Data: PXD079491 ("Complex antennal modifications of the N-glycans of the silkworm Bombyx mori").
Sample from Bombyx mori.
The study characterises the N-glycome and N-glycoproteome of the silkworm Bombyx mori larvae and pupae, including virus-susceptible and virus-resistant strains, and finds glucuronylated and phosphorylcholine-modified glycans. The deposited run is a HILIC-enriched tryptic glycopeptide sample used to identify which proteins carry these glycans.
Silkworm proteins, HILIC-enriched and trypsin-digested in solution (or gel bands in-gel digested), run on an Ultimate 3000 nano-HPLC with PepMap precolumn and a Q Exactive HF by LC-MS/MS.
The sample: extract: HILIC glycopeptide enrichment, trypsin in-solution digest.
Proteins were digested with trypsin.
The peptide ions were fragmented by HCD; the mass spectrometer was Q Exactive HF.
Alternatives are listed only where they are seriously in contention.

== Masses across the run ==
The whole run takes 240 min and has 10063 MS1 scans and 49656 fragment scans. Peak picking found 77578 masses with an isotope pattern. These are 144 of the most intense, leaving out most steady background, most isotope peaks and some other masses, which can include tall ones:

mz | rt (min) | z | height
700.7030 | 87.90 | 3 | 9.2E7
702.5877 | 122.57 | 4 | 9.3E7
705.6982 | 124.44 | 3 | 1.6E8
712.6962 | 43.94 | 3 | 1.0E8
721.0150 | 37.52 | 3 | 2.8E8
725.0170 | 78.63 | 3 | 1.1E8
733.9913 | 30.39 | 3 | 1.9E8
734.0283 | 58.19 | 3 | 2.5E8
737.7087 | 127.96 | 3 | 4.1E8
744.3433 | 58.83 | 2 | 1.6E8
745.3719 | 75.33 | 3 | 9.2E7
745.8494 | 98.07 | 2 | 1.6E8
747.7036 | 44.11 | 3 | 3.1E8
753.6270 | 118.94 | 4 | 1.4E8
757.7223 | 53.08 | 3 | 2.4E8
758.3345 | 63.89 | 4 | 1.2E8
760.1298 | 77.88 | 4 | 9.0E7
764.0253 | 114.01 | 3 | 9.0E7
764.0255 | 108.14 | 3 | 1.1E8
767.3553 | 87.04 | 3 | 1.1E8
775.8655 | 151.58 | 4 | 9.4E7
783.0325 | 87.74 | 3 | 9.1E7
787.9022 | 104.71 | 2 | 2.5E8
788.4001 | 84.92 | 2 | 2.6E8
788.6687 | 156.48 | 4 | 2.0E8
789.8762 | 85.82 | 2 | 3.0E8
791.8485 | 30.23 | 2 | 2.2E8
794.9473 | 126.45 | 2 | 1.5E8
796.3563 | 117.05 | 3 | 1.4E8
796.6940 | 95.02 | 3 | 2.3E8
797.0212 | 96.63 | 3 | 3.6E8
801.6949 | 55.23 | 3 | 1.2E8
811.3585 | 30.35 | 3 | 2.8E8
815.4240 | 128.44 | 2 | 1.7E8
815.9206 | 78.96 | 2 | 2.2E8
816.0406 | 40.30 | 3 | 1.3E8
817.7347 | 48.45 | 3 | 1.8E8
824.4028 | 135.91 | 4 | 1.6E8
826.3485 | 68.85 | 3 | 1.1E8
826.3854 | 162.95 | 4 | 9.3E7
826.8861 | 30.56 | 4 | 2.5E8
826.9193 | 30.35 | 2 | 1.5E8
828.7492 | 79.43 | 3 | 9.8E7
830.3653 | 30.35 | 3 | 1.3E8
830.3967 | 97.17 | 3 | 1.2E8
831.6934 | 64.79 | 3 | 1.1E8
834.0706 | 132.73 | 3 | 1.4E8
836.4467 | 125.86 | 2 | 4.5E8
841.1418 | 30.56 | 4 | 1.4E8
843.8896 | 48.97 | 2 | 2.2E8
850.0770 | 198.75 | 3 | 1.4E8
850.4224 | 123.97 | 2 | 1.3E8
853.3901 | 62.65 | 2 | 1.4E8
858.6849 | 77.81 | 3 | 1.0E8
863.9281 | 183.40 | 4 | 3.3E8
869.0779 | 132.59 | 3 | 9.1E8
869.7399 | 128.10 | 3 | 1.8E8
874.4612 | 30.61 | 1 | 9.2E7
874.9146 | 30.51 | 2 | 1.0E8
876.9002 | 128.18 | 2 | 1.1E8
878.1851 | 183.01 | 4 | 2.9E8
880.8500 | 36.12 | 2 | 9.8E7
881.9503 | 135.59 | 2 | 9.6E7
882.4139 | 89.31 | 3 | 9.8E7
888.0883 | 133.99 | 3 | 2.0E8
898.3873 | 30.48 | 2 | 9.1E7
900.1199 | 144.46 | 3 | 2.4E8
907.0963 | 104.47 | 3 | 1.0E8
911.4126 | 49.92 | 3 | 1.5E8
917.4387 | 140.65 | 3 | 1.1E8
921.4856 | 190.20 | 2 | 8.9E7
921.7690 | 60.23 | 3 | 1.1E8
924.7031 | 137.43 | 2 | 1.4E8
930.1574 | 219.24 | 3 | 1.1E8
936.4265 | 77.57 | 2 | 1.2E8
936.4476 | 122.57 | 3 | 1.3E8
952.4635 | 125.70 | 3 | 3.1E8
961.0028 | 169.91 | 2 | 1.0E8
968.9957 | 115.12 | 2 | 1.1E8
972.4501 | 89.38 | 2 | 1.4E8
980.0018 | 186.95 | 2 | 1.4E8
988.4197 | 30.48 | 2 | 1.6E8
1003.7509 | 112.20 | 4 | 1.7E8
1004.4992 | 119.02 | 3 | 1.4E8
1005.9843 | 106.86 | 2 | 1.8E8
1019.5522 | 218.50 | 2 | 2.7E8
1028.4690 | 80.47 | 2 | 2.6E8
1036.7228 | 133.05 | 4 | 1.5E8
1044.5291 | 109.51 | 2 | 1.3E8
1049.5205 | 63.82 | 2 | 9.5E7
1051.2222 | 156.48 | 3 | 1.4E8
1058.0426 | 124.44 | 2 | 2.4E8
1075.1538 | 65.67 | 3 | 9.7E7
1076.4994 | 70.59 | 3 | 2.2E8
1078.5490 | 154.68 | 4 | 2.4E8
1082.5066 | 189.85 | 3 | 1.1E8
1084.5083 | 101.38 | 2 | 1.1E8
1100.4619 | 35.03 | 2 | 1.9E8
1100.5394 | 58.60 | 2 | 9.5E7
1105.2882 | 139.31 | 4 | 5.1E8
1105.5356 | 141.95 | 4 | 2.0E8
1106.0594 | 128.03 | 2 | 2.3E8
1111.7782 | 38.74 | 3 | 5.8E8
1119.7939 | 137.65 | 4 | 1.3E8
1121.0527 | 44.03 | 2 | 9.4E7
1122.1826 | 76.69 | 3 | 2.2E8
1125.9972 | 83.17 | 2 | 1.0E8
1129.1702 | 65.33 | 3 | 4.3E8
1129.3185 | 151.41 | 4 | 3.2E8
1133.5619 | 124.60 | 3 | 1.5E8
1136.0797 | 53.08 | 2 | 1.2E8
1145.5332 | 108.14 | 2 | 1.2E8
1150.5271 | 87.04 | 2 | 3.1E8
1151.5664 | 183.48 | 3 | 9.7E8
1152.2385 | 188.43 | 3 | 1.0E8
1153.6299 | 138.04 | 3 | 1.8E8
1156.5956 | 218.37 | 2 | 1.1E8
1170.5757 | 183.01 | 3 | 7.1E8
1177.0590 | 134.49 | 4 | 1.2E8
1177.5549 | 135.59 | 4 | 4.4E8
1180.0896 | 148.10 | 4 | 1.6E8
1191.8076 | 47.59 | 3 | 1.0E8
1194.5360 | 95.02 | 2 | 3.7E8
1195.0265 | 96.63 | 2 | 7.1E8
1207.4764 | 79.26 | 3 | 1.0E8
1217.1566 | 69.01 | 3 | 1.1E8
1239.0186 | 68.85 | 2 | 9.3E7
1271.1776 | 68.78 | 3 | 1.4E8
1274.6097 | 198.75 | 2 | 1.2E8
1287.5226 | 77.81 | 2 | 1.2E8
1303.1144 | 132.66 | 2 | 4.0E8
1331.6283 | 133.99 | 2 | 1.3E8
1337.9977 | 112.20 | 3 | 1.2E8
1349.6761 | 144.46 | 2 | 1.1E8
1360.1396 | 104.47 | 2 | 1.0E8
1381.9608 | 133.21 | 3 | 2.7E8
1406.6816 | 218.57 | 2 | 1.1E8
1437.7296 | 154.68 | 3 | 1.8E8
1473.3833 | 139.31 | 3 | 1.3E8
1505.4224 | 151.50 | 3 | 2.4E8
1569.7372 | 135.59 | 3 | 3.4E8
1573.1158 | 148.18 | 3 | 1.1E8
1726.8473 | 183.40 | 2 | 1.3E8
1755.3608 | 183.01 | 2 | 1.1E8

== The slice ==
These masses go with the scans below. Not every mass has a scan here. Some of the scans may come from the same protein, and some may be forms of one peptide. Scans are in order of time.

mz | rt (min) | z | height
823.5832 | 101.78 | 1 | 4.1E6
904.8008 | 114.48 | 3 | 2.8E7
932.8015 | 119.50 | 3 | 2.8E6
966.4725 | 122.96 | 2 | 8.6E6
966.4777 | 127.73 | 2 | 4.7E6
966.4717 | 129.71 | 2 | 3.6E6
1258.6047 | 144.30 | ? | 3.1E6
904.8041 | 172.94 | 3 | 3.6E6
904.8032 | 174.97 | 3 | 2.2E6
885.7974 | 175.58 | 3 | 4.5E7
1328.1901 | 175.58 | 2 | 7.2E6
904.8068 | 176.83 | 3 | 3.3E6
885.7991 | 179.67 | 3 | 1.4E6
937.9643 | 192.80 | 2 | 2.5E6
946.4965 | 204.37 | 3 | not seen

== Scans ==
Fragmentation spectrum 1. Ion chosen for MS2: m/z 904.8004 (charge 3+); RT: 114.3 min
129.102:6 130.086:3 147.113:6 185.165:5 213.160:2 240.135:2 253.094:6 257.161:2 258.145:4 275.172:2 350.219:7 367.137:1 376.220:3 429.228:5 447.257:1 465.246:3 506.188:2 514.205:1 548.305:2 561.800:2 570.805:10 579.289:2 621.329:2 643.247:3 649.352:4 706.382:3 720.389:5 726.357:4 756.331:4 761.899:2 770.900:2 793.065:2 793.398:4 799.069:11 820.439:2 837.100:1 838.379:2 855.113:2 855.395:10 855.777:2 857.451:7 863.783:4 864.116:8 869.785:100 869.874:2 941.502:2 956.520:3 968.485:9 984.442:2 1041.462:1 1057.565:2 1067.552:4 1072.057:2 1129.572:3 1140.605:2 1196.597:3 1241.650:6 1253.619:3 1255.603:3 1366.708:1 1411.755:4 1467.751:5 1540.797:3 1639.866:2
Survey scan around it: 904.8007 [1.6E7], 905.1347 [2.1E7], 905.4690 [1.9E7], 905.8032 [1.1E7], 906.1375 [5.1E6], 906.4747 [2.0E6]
Assigned peaks: none
Leading candidate: no reliable match

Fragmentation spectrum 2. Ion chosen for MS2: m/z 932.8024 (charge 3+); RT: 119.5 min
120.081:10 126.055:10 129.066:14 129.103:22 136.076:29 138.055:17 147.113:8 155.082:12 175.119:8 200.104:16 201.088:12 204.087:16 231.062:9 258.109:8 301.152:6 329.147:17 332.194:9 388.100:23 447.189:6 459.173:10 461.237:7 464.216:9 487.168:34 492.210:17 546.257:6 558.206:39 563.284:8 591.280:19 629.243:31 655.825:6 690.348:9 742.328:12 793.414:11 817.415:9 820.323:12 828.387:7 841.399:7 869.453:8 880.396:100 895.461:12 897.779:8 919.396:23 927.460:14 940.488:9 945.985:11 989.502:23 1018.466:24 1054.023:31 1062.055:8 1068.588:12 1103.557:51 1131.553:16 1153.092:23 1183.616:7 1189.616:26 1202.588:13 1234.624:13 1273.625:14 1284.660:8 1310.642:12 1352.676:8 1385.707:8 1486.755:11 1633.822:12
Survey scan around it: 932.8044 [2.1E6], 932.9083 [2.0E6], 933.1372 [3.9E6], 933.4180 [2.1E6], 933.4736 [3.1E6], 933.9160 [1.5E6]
Assigned peaks: 147.11 (y1 +K), 332.19 (y4 +GGA), 461.24 (y5 +E), 869.45 (y9), 940.49 (y10 +A), 1068.59 (y11 +K), 1183.62 (y12 +D), 1284.66 (y13 +T), 1385.71 (y14 +T), 1486.76 (y15 +T), 1633.82 (y16 +F), 817.42 (y16^2), 895.46 (y18^2 +GV), 945.99 (y19^2 +T), 989.50 (y20^2 +S), 1054.02 (y21^2 +E), 1103.56 (y22^2 +V), 1153.09 (y23^2 +V), 1234.62 (y24^2 +Y), 129.07 (b2 +AG), 200.10 (b3 +A), 329.15 (b4 +E), 492.21 (b5 +Y), 591.28 (b6 +V), 690.35 (b7 +V), 1310.64 (b13), 129.10 (y1-H2O), 301.15 (a4), 464.22 (a5), 563.28 (a6), 201.09 (internal AE), 258.11 (internal GAE), 120.08 (immonium F), 136.08 (immonium Y)
Leading candidate: AGAEYVVESTGVFTTTDKASAHLEGGAK
Confidence in the match: 0.99
Protein: Glyceraldehyde-3-phosphate dehydrogenase (BmGAPDH, Q1EPM0)

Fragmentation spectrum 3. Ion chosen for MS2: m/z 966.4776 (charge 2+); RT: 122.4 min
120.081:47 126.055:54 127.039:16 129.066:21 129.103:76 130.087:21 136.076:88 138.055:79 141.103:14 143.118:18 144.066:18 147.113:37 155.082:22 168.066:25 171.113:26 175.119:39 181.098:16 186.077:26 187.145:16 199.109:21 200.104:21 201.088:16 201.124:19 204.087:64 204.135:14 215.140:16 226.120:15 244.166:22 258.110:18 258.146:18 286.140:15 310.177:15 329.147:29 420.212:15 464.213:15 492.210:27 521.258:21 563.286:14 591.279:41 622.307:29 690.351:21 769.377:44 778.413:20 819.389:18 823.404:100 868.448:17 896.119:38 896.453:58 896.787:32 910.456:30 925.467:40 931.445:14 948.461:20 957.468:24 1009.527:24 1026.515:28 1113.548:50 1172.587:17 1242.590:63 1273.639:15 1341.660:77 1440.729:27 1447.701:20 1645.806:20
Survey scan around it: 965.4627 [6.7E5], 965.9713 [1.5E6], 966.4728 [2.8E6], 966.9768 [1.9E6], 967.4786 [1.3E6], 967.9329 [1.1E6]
Against scan 2, this peptide measures about 864.44 Da lighter. The peaks in common include that scan's b2, b3, b4, b5, b6, b7 and y1. Moved by the same mass: scan 2's y13 to 420.21 (y3 here), y14 to 521.26 (y4 here), y15 to 622.31 (y5 here), y16 to 769.38 (y6 here).
Assigned peaks: 147.11 (y1 +K), 420.21 (y3 +TD[+57.0215]), 521.26 (y4 +T), 622.31 (y5 +T), 769.38 (y6 +F), 868.45 (y7 +V), 925.47 (y8 +G), 1026.52 (y9 +T), 1113.55 (y10 +S), 1242.59 (y11 +E), 1341.66 (y12 +V), 1440.73 (y13 +V), 129.07 (b2 +AG), 200.10 (b3 +A), 329.15 (b4 +E), 492.21 (b5 +Y), 591.28 (b6 +V), 690.35 (b7 +V), 819.39 (b8 +E), 129.10 (y1-H2O), 130.09 (y1-NH3), 464.21 (a5), 563.29 (a6), 957.47 (precursor-H2O^2), 201.09 (internal AE), 258.11 (internal GAE), 258.15 (internal TGV), 120.08 (immonium F), 136.08 (immonium Y)
Leading candidate: AGAEYVVESTGVFTTTD[+57.0215]K
Confidence in the match: 0.75
Not ruled out: something unlisted [0.25]
Protein: Glyceraldehyde-3-phosphate dehydrogenase (BmGAPDH, Q1EPM0), if the peptide is right

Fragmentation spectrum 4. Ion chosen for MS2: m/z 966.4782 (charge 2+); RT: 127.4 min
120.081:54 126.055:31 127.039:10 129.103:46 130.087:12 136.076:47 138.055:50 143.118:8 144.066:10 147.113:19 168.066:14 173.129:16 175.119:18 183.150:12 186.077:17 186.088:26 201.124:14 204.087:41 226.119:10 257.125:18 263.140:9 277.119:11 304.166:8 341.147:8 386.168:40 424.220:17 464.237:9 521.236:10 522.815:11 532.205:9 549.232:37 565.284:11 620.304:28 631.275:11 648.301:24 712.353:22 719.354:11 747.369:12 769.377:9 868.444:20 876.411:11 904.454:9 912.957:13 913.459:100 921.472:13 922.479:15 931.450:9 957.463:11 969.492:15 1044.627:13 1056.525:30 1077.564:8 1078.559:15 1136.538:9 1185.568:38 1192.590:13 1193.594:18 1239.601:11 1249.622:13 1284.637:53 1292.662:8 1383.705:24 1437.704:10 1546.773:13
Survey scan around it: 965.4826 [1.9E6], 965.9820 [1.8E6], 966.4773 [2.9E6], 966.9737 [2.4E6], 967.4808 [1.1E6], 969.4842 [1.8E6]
Assigned peaks: 147.11 (y1 +K), 464.24 (y4 +TTD), 565.28 (y5 +T), 712.35 (y6 +F), 868.44 (y8 +GV), 969.49 (y9 +T), 1056.53 (y10 +S), 1185.57 (y11 +E), 1284.64 (y12 +V), 1383.71 (y13 +V), 1546.77 (y14 +Y), 186.09 (b2 +[+57.0215]-AG), 257.13 (b3 +A), 386.17 (b4 +E), 549.23 (b5 +Y), 648.30 (b6 +V), 747.37 (b7 +V), 876.41 (b8 +E), 129.10 (y1-H2O), 130.09 (y1-NH3), 521.24 (a5), 620.30 (a6), 957.46 (precursor-H2O^2), 263.14 (internal YV), 304.17 (internal GVF), 120.08 (immonium F), 136.08 (immonium Y)
Leading candidate: [+57.0215]-AGAEYVVESTGVFTTTDK
Confidence in the match: 0.65
Not ruled out: something unlisted [0.35]
Protein: Glyceraldehyde-3-phosphate dehydrogenase (BmGAPDH, Q1EPM0), if the peptide is right

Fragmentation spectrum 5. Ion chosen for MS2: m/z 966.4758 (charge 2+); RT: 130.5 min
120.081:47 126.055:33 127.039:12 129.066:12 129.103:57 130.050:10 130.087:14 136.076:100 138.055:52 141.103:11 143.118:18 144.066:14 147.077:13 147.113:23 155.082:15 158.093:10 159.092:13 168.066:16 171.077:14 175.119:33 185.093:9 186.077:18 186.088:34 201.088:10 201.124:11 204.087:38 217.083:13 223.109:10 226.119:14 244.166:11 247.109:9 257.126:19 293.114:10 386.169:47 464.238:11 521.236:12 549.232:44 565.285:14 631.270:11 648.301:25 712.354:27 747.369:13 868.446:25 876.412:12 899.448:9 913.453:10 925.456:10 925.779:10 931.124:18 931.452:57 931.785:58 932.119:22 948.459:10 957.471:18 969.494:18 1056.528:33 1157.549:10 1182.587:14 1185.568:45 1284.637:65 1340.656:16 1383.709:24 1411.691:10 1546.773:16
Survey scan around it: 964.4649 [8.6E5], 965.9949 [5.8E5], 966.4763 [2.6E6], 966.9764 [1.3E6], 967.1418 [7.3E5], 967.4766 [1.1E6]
Assigned peaks: 147.11 (y1 +K), 464.24 (y4 +TTD), 565.29 (y5 +T), 712.35 (y6 +F), 868.45 (y8 +GV), 969.49 (y9 +T), 1056.53 (y10 +S), 1185.57 (y11 +E), 1284.64 (y12 +V), 1383.71 (y13 +V), 1546.77 (y14 +Y), 129.07 (b1 +[+57.0215]-A), 186.09 (b2 +G), 257.13 (b3 +A), 386.17 (b4 +E), 549.23 (b5 +Y), 648.30 (b6 +V), 747.37 (b7 +V), 876.41 (b8 +E), 129.10 (y1-H2O), 130.09 (y1-NH3), 158.09 (a2), 521.24 (a5), 957.47 (precursor-H2O^2), 201.09 (internal AE), 217.08 (internal ES), 293.11 (internal EY), 120.08 (immonium F), 136.08 (immonium Y)
Leading candidate: [+57.0215]-AGAEYVVESTGVFTTTDK
Confidence in the match: 0.85
Not ruled out: something unlisted [0.15]
Protein: Glyceraldehyde-3-phosphate dehydrogenase (BmGAPDH, Q1EPM0)

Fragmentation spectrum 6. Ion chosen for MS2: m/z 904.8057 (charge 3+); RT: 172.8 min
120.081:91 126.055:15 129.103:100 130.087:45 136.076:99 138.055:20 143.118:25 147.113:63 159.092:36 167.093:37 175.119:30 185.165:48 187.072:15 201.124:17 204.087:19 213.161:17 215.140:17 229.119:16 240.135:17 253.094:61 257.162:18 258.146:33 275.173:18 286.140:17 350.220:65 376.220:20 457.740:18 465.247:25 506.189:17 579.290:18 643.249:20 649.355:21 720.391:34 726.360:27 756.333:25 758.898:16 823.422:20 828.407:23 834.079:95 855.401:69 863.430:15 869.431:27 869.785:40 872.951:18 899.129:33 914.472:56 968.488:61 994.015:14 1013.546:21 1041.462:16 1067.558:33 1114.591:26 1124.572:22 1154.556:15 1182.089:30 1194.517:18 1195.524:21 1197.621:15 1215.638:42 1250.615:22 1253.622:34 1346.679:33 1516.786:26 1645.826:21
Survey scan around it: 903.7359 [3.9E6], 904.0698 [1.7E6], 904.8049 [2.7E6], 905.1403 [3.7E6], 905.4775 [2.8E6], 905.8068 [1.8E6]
Assigned peaks: 147.11 (y1 +K), 275.17 (y2 +Q), 376.22 (y3 +T), 649.36 (y6 +TTA), 720.39 (y7 +A), 914.47 (y8 +H[+57.0215]), 457.74 (y8^2), 1013.55 (y9 +V), 1114.59 (y10 +T), 1215.64 (y11 +T), 1346.68 (y12 +M), 1516.79 (y14 +GL), 758.90 (y14^2), 1645.83 (y15 +E), 823.42 (y15^2), 872.95 (y16^2 +V), 994.02 (y18^2 +EI), 1124.57 (y20^2 +NF), 1182.09 (y21^2 +D), 1250.62 (y22^2 +H), 834.08 (y22^3), 213.16 (b2 +VI), 350.22 (b3 +H), 465.25 (b4 +D), 579.29 (b5 +N), 726.36 (b6 +F), 855.40 (b7 +E), 968.49 (b8 +I), 1067.56 (b9 +V), 1253.62 (b11 +EG), 129.10 (y1-H2O), 130.09 (y1-NH3), 257.16 (y2-H2O), 258.15 (y2-NH3), 1197.62 (y11-H2O), 185.17 (a2), 899.13 (precursor-NH3^3), 187.07 (internal EG), 201.12 (internal TV), 229.12 (internal VE), 253.09 (internal HD), 286.14 (internal VEG), 506.19 (internal DNFE), 120.08 (immonium F)
Leading candidate: VIHDNFEIVEGLMTTVH[+57.0215]ATTATQK
Confidence in the match: 0.90
Protein: Glyceraldehyde-3-phosphate dehydrogenase (BmGAPDH, Q1EPM0)

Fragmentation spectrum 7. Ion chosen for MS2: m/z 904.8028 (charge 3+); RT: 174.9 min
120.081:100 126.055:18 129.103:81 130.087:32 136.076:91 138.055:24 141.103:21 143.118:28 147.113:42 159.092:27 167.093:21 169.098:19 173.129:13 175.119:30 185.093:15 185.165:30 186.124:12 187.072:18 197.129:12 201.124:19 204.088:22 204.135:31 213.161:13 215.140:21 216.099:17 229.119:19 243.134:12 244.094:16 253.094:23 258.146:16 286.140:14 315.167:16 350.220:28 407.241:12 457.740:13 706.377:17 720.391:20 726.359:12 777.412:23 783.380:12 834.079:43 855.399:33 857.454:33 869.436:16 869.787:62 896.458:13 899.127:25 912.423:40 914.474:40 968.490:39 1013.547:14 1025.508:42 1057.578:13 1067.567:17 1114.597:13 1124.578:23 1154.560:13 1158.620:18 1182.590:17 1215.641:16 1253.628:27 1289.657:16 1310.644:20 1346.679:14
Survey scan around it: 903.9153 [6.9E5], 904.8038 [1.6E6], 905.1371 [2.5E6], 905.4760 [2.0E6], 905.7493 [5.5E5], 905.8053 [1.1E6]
Assigned peaks: none
Leading candidate: unknown

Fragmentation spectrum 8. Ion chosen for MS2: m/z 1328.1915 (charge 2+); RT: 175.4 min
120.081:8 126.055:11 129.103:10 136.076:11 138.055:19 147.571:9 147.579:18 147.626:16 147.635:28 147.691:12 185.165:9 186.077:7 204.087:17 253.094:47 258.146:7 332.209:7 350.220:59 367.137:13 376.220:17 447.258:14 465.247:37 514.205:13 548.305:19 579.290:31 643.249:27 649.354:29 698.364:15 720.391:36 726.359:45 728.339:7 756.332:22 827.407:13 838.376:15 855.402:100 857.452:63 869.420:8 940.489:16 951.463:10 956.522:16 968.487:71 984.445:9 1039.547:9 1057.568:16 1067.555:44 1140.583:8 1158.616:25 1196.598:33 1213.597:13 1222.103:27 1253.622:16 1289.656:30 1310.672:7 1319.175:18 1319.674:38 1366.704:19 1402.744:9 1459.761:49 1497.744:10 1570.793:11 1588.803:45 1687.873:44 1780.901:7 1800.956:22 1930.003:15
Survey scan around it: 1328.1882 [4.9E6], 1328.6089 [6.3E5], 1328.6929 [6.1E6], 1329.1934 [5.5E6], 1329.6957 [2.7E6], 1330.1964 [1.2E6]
Relative to scan 6, this peptide measures about 57.03 Da lighter. Recurring here: that scan's b6, b7, b8, b9, b11, y3, y6 and y7. Shifted by that mass: scan 6's y8 to 857.45, y9 to 956.52, y10 to 1057.57, y11 to 1158.62, y12 to 1289.66.
Assigned peaks: 376.22 (y3 +TQK), 447.26 (y4 +A), 548.31 (y5 +T), 649.35 (y6 +T), 720.39 (y7 +A), 857.45 (y8 +H), 956.52 (y9 +V), 1057.57 (y10 +T), 1158.62 (y11 +T), 1289.66 (y12 +M), 1402.74 (y13 +L), 1459.76 (y14 +G), 1588.80 (y15 +E), 1687.87 (y16 +V), 1800.96 (y17 +I), 1930.00 (y18 +E), 1222.10 (y22^2), 350.22 (b3 +VIH), 465.25 (b4 +D), 579.29 (b5 +N), 726.36 (b6 +F), 855.40 (b7 +E), 968.49 (b8 +I), 1067.56 (b9 +V), 1196.60 (b10 +E), 1253.62 (b11 +G), 1366.70 (b12 +L), 1497.74 (b13 +M), 1140.58 (b21^2), 129.10 (y1-H2O), 258.15 (y2-NH3), 1039.55 (y10-H2O), 1570.79 (y15-H2O), 1213.60 (y22-NH3^2), 332.21 (b3-H2O), 838.38 (b7-NH3), 951.46 (b8-NH3), 1780.90 (b16-H2O), 185.17 (a2), 698.36 (a6), 827.41 (a7), 940.49 (a8), 1319.18 (precursor-H2O^2), 1319.67 (precursor-NH3^2), 253.09 (internal HD), 367.14 (internal HDN), 514.21 (internal HDNF), 120.08 (immonium F)
Leading candidate: VIHDNFEIVEGLMTTVHATTATQK
Confidence in the match: 0.99
Protein: Glyceraldehyde-3-phosphate dehydrogenase (BmGAPDH, Q1EPM0)

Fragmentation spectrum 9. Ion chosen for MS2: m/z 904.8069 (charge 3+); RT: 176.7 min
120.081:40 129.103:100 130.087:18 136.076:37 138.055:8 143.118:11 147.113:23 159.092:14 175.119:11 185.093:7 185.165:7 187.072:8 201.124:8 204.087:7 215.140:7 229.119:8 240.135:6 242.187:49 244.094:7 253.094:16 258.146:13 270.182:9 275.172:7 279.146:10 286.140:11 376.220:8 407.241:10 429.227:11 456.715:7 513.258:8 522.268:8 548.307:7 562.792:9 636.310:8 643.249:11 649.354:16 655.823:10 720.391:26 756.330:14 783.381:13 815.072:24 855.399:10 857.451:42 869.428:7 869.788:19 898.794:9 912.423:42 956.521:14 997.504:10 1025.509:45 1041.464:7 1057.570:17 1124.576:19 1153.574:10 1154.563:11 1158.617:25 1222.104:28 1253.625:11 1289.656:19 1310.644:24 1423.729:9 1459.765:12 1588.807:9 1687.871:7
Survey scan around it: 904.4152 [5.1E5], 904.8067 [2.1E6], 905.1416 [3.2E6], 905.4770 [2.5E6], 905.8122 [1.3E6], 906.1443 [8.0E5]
The same precursor as scan 6, but 4 min later. A modification may sit on another residue here, which would move the fragments between the two sites. Shared peaks include scan 6's y1, y2, y3, y6 and y7.
Assigned peaks: 147.11 (y1 +K), 275.17 (y2 +Q), 376.22 (y3 +T), 548.31 (y5 +TA), 649.35 (y6 +T), 720.39 (y7 +A), 857.45 (y8 +H), 429.23 (y8^2), 956.52 (y9 +V), 1057.57 (y10 +T), 1158.62 (y11 +T), 1289.66 (y12 +M), 1459.77 (y14 +GL), 1588.81 (y15 +E), 1687.87 (y16 +V), 1153.57 (y21^2), 1222.10 (y22^2 +H), 815.07 (y22^3), 270.18 (b2 +[+57.0215]-VI), 407.24 (b3 +H), 522.27 (b4 +D), 636.31 (b5 +N), 783.38 (b6 +F), 912.42 (b7 +E), 456.72 (b7^2), 1025.51 (b8 +I), 513.26 (b8^2), 1124.58 (b9 +V), 562.79 (b9^2), 1253.63 (b10 +E), 1310.64 (b11 +G), 655.82 (b11^2), 1423.73 (b12 +L), 130.09 (y1-NH3), 258.15 (y2-NH3), 129.10 (a1), 242.19 (a2), 898.79 (precursor-H2O^3), 187.07 (internal EG), 201.12 (internal TV), 229.12 (internal VE), 253.09 (internal HD), 286.14 (internal VEG), 120.08 (immonium F)
Leading candidate: [+57.0215]-VIHDNFEIVEGLMTTVHATTATQK
Confidence in the match: 0.65
Not ruled out: something unlisted [0.35]
Protein: Glyceraldehyde-3-phosphate dehydrogenase (BmGAPDH, Q1EPM0), if the peptide is right

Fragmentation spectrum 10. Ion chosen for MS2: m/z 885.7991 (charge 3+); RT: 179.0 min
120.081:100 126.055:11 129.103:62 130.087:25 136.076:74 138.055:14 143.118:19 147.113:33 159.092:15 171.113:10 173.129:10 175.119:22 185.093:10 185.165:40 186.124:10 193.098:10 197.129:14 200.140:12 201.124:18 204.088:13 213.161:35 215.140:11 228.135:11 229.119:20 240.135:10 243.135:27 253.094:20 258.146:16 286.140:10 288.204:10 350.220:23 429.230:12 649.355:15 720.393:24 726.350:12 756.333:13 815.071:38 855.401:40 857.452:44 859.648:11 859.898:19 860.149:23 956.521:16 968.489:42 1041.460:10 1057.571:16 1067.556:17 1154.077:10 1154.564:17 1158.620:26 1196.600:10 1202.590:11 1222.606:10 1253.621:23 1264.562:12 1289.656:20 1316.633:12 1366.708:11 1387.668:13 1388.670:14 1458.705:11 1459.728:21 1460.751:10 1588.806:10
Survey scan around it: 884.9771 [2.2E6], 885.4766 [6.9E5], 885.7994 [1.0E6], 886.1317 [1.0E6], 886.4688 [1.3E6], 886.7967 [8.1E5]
The same neutral mass as scan 8, at another charge, but 4 min later. Shared peaks include scan 8's y6, y7, y8, y9, y10, y11, y12 and y15.
Assigned peaks: 147.11 (y1 +K), 649.36 (y6), 720.39 (y7 +A), 857.45 (y8 +H), 429.23 (y8^2), 956.52 (y9 +V), 1057.57 (y10 +T), 1158.62 (y11 +T), 1289.66 (y12 +M), 1588.81 (y15 +EGL), 815.07 (y22^3), 213.16 (b2 +VI), 350.22 (b3 +H), 855.40 (b7), 968.49 (b8 +I), 1067.56 (b9 +V), 1196.60 (b10 +E), 1253.62 (b11 +G), 1366.71 (b12 +L), 129.10 (y1-H2O), 130.09 (y1-NH3), 258.15 (y2-NH3), 185.17 (a2), 143.12 (internal GL-CO), 171.11 (internal GL), 173.13 (internal TV-CO), 201.12 (internal TV), 215.14 (internal EI-CO), 229.12 (internal VE), 243.14 (internal EI), 253.09 (internal HD), 286.14 (internal VEG), 120.08 (immonium F)
Leading candidate: VIHDNFEIVEGLMTTVHATTATQK
Confidence in the match: 0.99
Protein: Glyceraldehyde-3-phosphate dehydrogenase (BmGAPDH, Q1EPM0)

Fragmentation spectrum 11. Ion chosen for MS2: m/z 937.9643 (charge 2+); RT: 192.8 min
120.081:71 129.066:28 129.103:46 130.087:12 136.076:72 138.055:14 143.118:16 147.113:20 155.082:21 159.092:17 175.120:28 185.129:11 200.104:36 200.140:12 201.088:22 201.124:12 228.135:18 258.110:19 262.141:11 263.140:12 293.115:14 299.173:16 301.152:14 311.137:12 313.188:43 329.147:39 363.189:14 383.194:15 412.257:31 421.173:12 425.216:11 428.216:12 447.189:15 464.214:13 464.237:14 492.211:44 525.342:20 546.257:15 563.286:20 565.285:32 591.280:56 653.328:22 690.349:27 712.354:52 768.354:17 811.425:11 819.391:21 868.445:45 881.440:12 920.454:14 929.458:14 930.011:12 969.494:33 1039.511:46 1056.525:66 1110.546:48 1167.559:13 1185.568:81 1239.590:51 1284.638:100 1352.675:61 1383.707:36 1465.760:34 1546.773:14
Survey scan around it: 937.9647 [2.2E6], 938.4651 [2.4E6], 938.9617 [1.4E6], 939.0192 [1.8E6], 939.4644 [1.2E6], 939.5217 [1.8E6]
Against scan 5, the neutral mass is about 57.02 Da lighter. Shared peaks include scan 5's y6, y8, y9, y10, y11, y12, y13 and y14. Shifted by that mass: that scan's b2 to 129.07, b3 to 200.10, b4 to 329.15, b5 to 492.21, b6 to 591.28.
Assigned peaks: 147.11 (y1 +K), 262.14 (y2 +D), 363.19 (y3 +T), 464.24 (y4 +T), 565.29 (y5 +T), 712.35 (y6 +F), 811.43 (y7 +V), 868.45 (y8 +G), 969.49 (y9 +T), 1056.53 (y10 +S), 1185.57 (y11 +E), 1284.64 (y12 +V), 1383.71 (y13 +V), 1546.77 (y14 +Y), 129.07 (b2 +AG), 200.10 (b3 +A), 329.15 (b4 +E), 492.21 (b5 +Y), 591.28 (b6 +V), 690.35 (b7 +V), 819.39 (b8 +E), 129.10 (y1-H2O), 130.09 (y1-NH3), 1167.56 (y11-H2O), 311.14 (b4-H2O), 301.15 (a4), 464.21 (a5), 563.29 (a6), 201.09 (internal AE), 258.11 (internal GAE), 263.14 (internal YV), 293.12 (internal EY), 421.17 (internal GAEY), 120.08 (immonium F), 136.08 (immonium Y)
Leading candidate: AGAEYVVESTGVFTTTDK
Confidence in the match: 0.99
Protein: Glyceraldehyde-3-phosphate dehydrogenase (BmGAPDH, Q1EPM0)

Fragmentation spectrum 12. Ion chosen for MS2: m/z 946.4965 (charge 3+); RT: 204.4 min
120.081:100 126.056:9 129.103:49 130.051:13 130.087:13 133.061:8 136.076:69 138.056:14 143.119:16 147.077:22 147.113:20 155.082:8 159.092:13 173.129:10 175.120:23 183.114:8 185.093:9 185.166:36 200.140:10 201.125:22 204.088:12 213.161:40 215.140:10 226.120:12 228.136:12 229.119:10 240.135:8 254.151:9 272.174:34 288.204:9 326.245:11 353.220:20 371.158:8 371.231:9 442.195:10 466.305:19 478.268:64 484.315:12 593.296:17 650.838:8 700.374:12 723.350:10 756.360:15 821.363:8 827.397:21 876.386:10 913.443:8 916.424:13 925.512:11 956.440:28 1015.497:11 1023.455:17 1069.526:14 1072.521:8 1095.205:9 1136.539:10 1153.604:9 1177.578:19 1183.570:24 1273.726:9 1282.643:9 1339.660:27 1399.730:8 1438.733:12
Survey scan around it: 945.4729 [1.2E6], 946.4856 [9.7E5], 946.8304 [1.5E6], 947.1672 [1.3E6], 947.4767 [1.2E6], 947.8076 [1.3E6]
Assigned peaks: 147.11 (y1 +K), 478.27 (y4 +PSF), 593.30 (y5 +D), 756.36 (y6 +Y), 827.40 (y7 +A), 956.44 (y8 +E), 1069.53 (y9 +L), 1183.57 (y10 +N), 1282.64 (y11 +V), 1339.66 (y12 +G), 1438.73 (y13 +V), 1177.58 (y22^2), 213.16 (b2 +VI), 326.25 (b3 +I), 484.32 (b5 +SA), 925.51 (b10), 1153.60 (b12 +PM), 1399.73 (b14 +FV), 129.10 (y1-H2O), 130.09 (y1-NH3), 466.31 (b5-H2O), 185.17 (a2), 173.13 (internal IS-CO), 183.11 (internal IS-H2O), 185.09 (internal PS), 200.14 (internal NL-CO), 201.13 (internal IS), 228.14 (internal NL), 371.16 (internal PSAD), 442.20 (internal PSADA), 120.08 (immonium F), 136.08 (immonium Y)
Leading candidate: VIISAPSADAPMFVVGVNLEAYDPSFK
Confidence in the match: 0.99
Protein: Glyceraldehyde-3-phosphate dehydrogenase (BmGAPDH, Q1EPM0)

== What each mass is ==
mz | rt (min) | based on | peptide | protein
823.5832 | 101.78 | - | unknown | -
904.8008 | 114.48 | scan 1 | unknown | -
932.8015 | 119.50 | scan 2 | AGAEYVVESTGVFTTTDKASAHLEGGAK | BmGAPDH
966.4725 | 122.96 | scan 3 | AGAEYVVESTGVFTTTD[+57.0215]K (uncertain) | BmGAPDH, if the peptide is right
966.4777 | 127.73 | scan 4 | [+57.0215]-AGAEYVVESTGVFTTTDK (uncertain) | BmGAPDH, if the peptide is right
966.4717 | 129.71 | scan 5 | [+57.0215]-AGAEYVVESTGVFTTTDK | BmGAPDH
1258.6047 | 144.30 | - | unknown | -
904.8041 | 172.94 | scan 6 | VIHDNFEIVEGLMTTVH[+57.0215]ATTATQK | BmGAPDH
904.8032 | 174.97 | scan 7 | unknown | -
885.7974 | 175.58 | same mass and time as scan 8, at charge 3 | VIHDNFEIVEGLMTTVHATTATQK | BmGAPDH
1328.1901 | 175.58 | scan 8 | VIHDNFEIVEGLMTTVHATTATQK | BmGAPDH
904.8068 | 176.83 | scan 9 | [+57.0215]-VIHDNFEIVEGLMTTVHATTATQK (uncertain) | BmGAPDH, if the peptide is right
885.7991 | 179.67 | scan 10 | VIHDNFEIVEGLMTTVHATTATQK | BmGAPDH
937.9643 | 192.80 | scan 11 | AGAEYVVESTGVFTTTDK | BmGAPDH
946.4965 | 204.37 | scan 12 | VIISAPSADAPMFVVGVNLEAYDPSFK | BmGAPDH

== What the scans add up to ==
- Scans 2, 5, 6, 8, 10, 11 and 12: 4 peptides of Glyceraldehyde-3-phosphate dehydrogenase (BmGAPDH, Q1EPM0). These scans cover residues 87-114, 116-142 and 160-183 of its 332 residues. Scans 3, 4 and 9 may belong here too.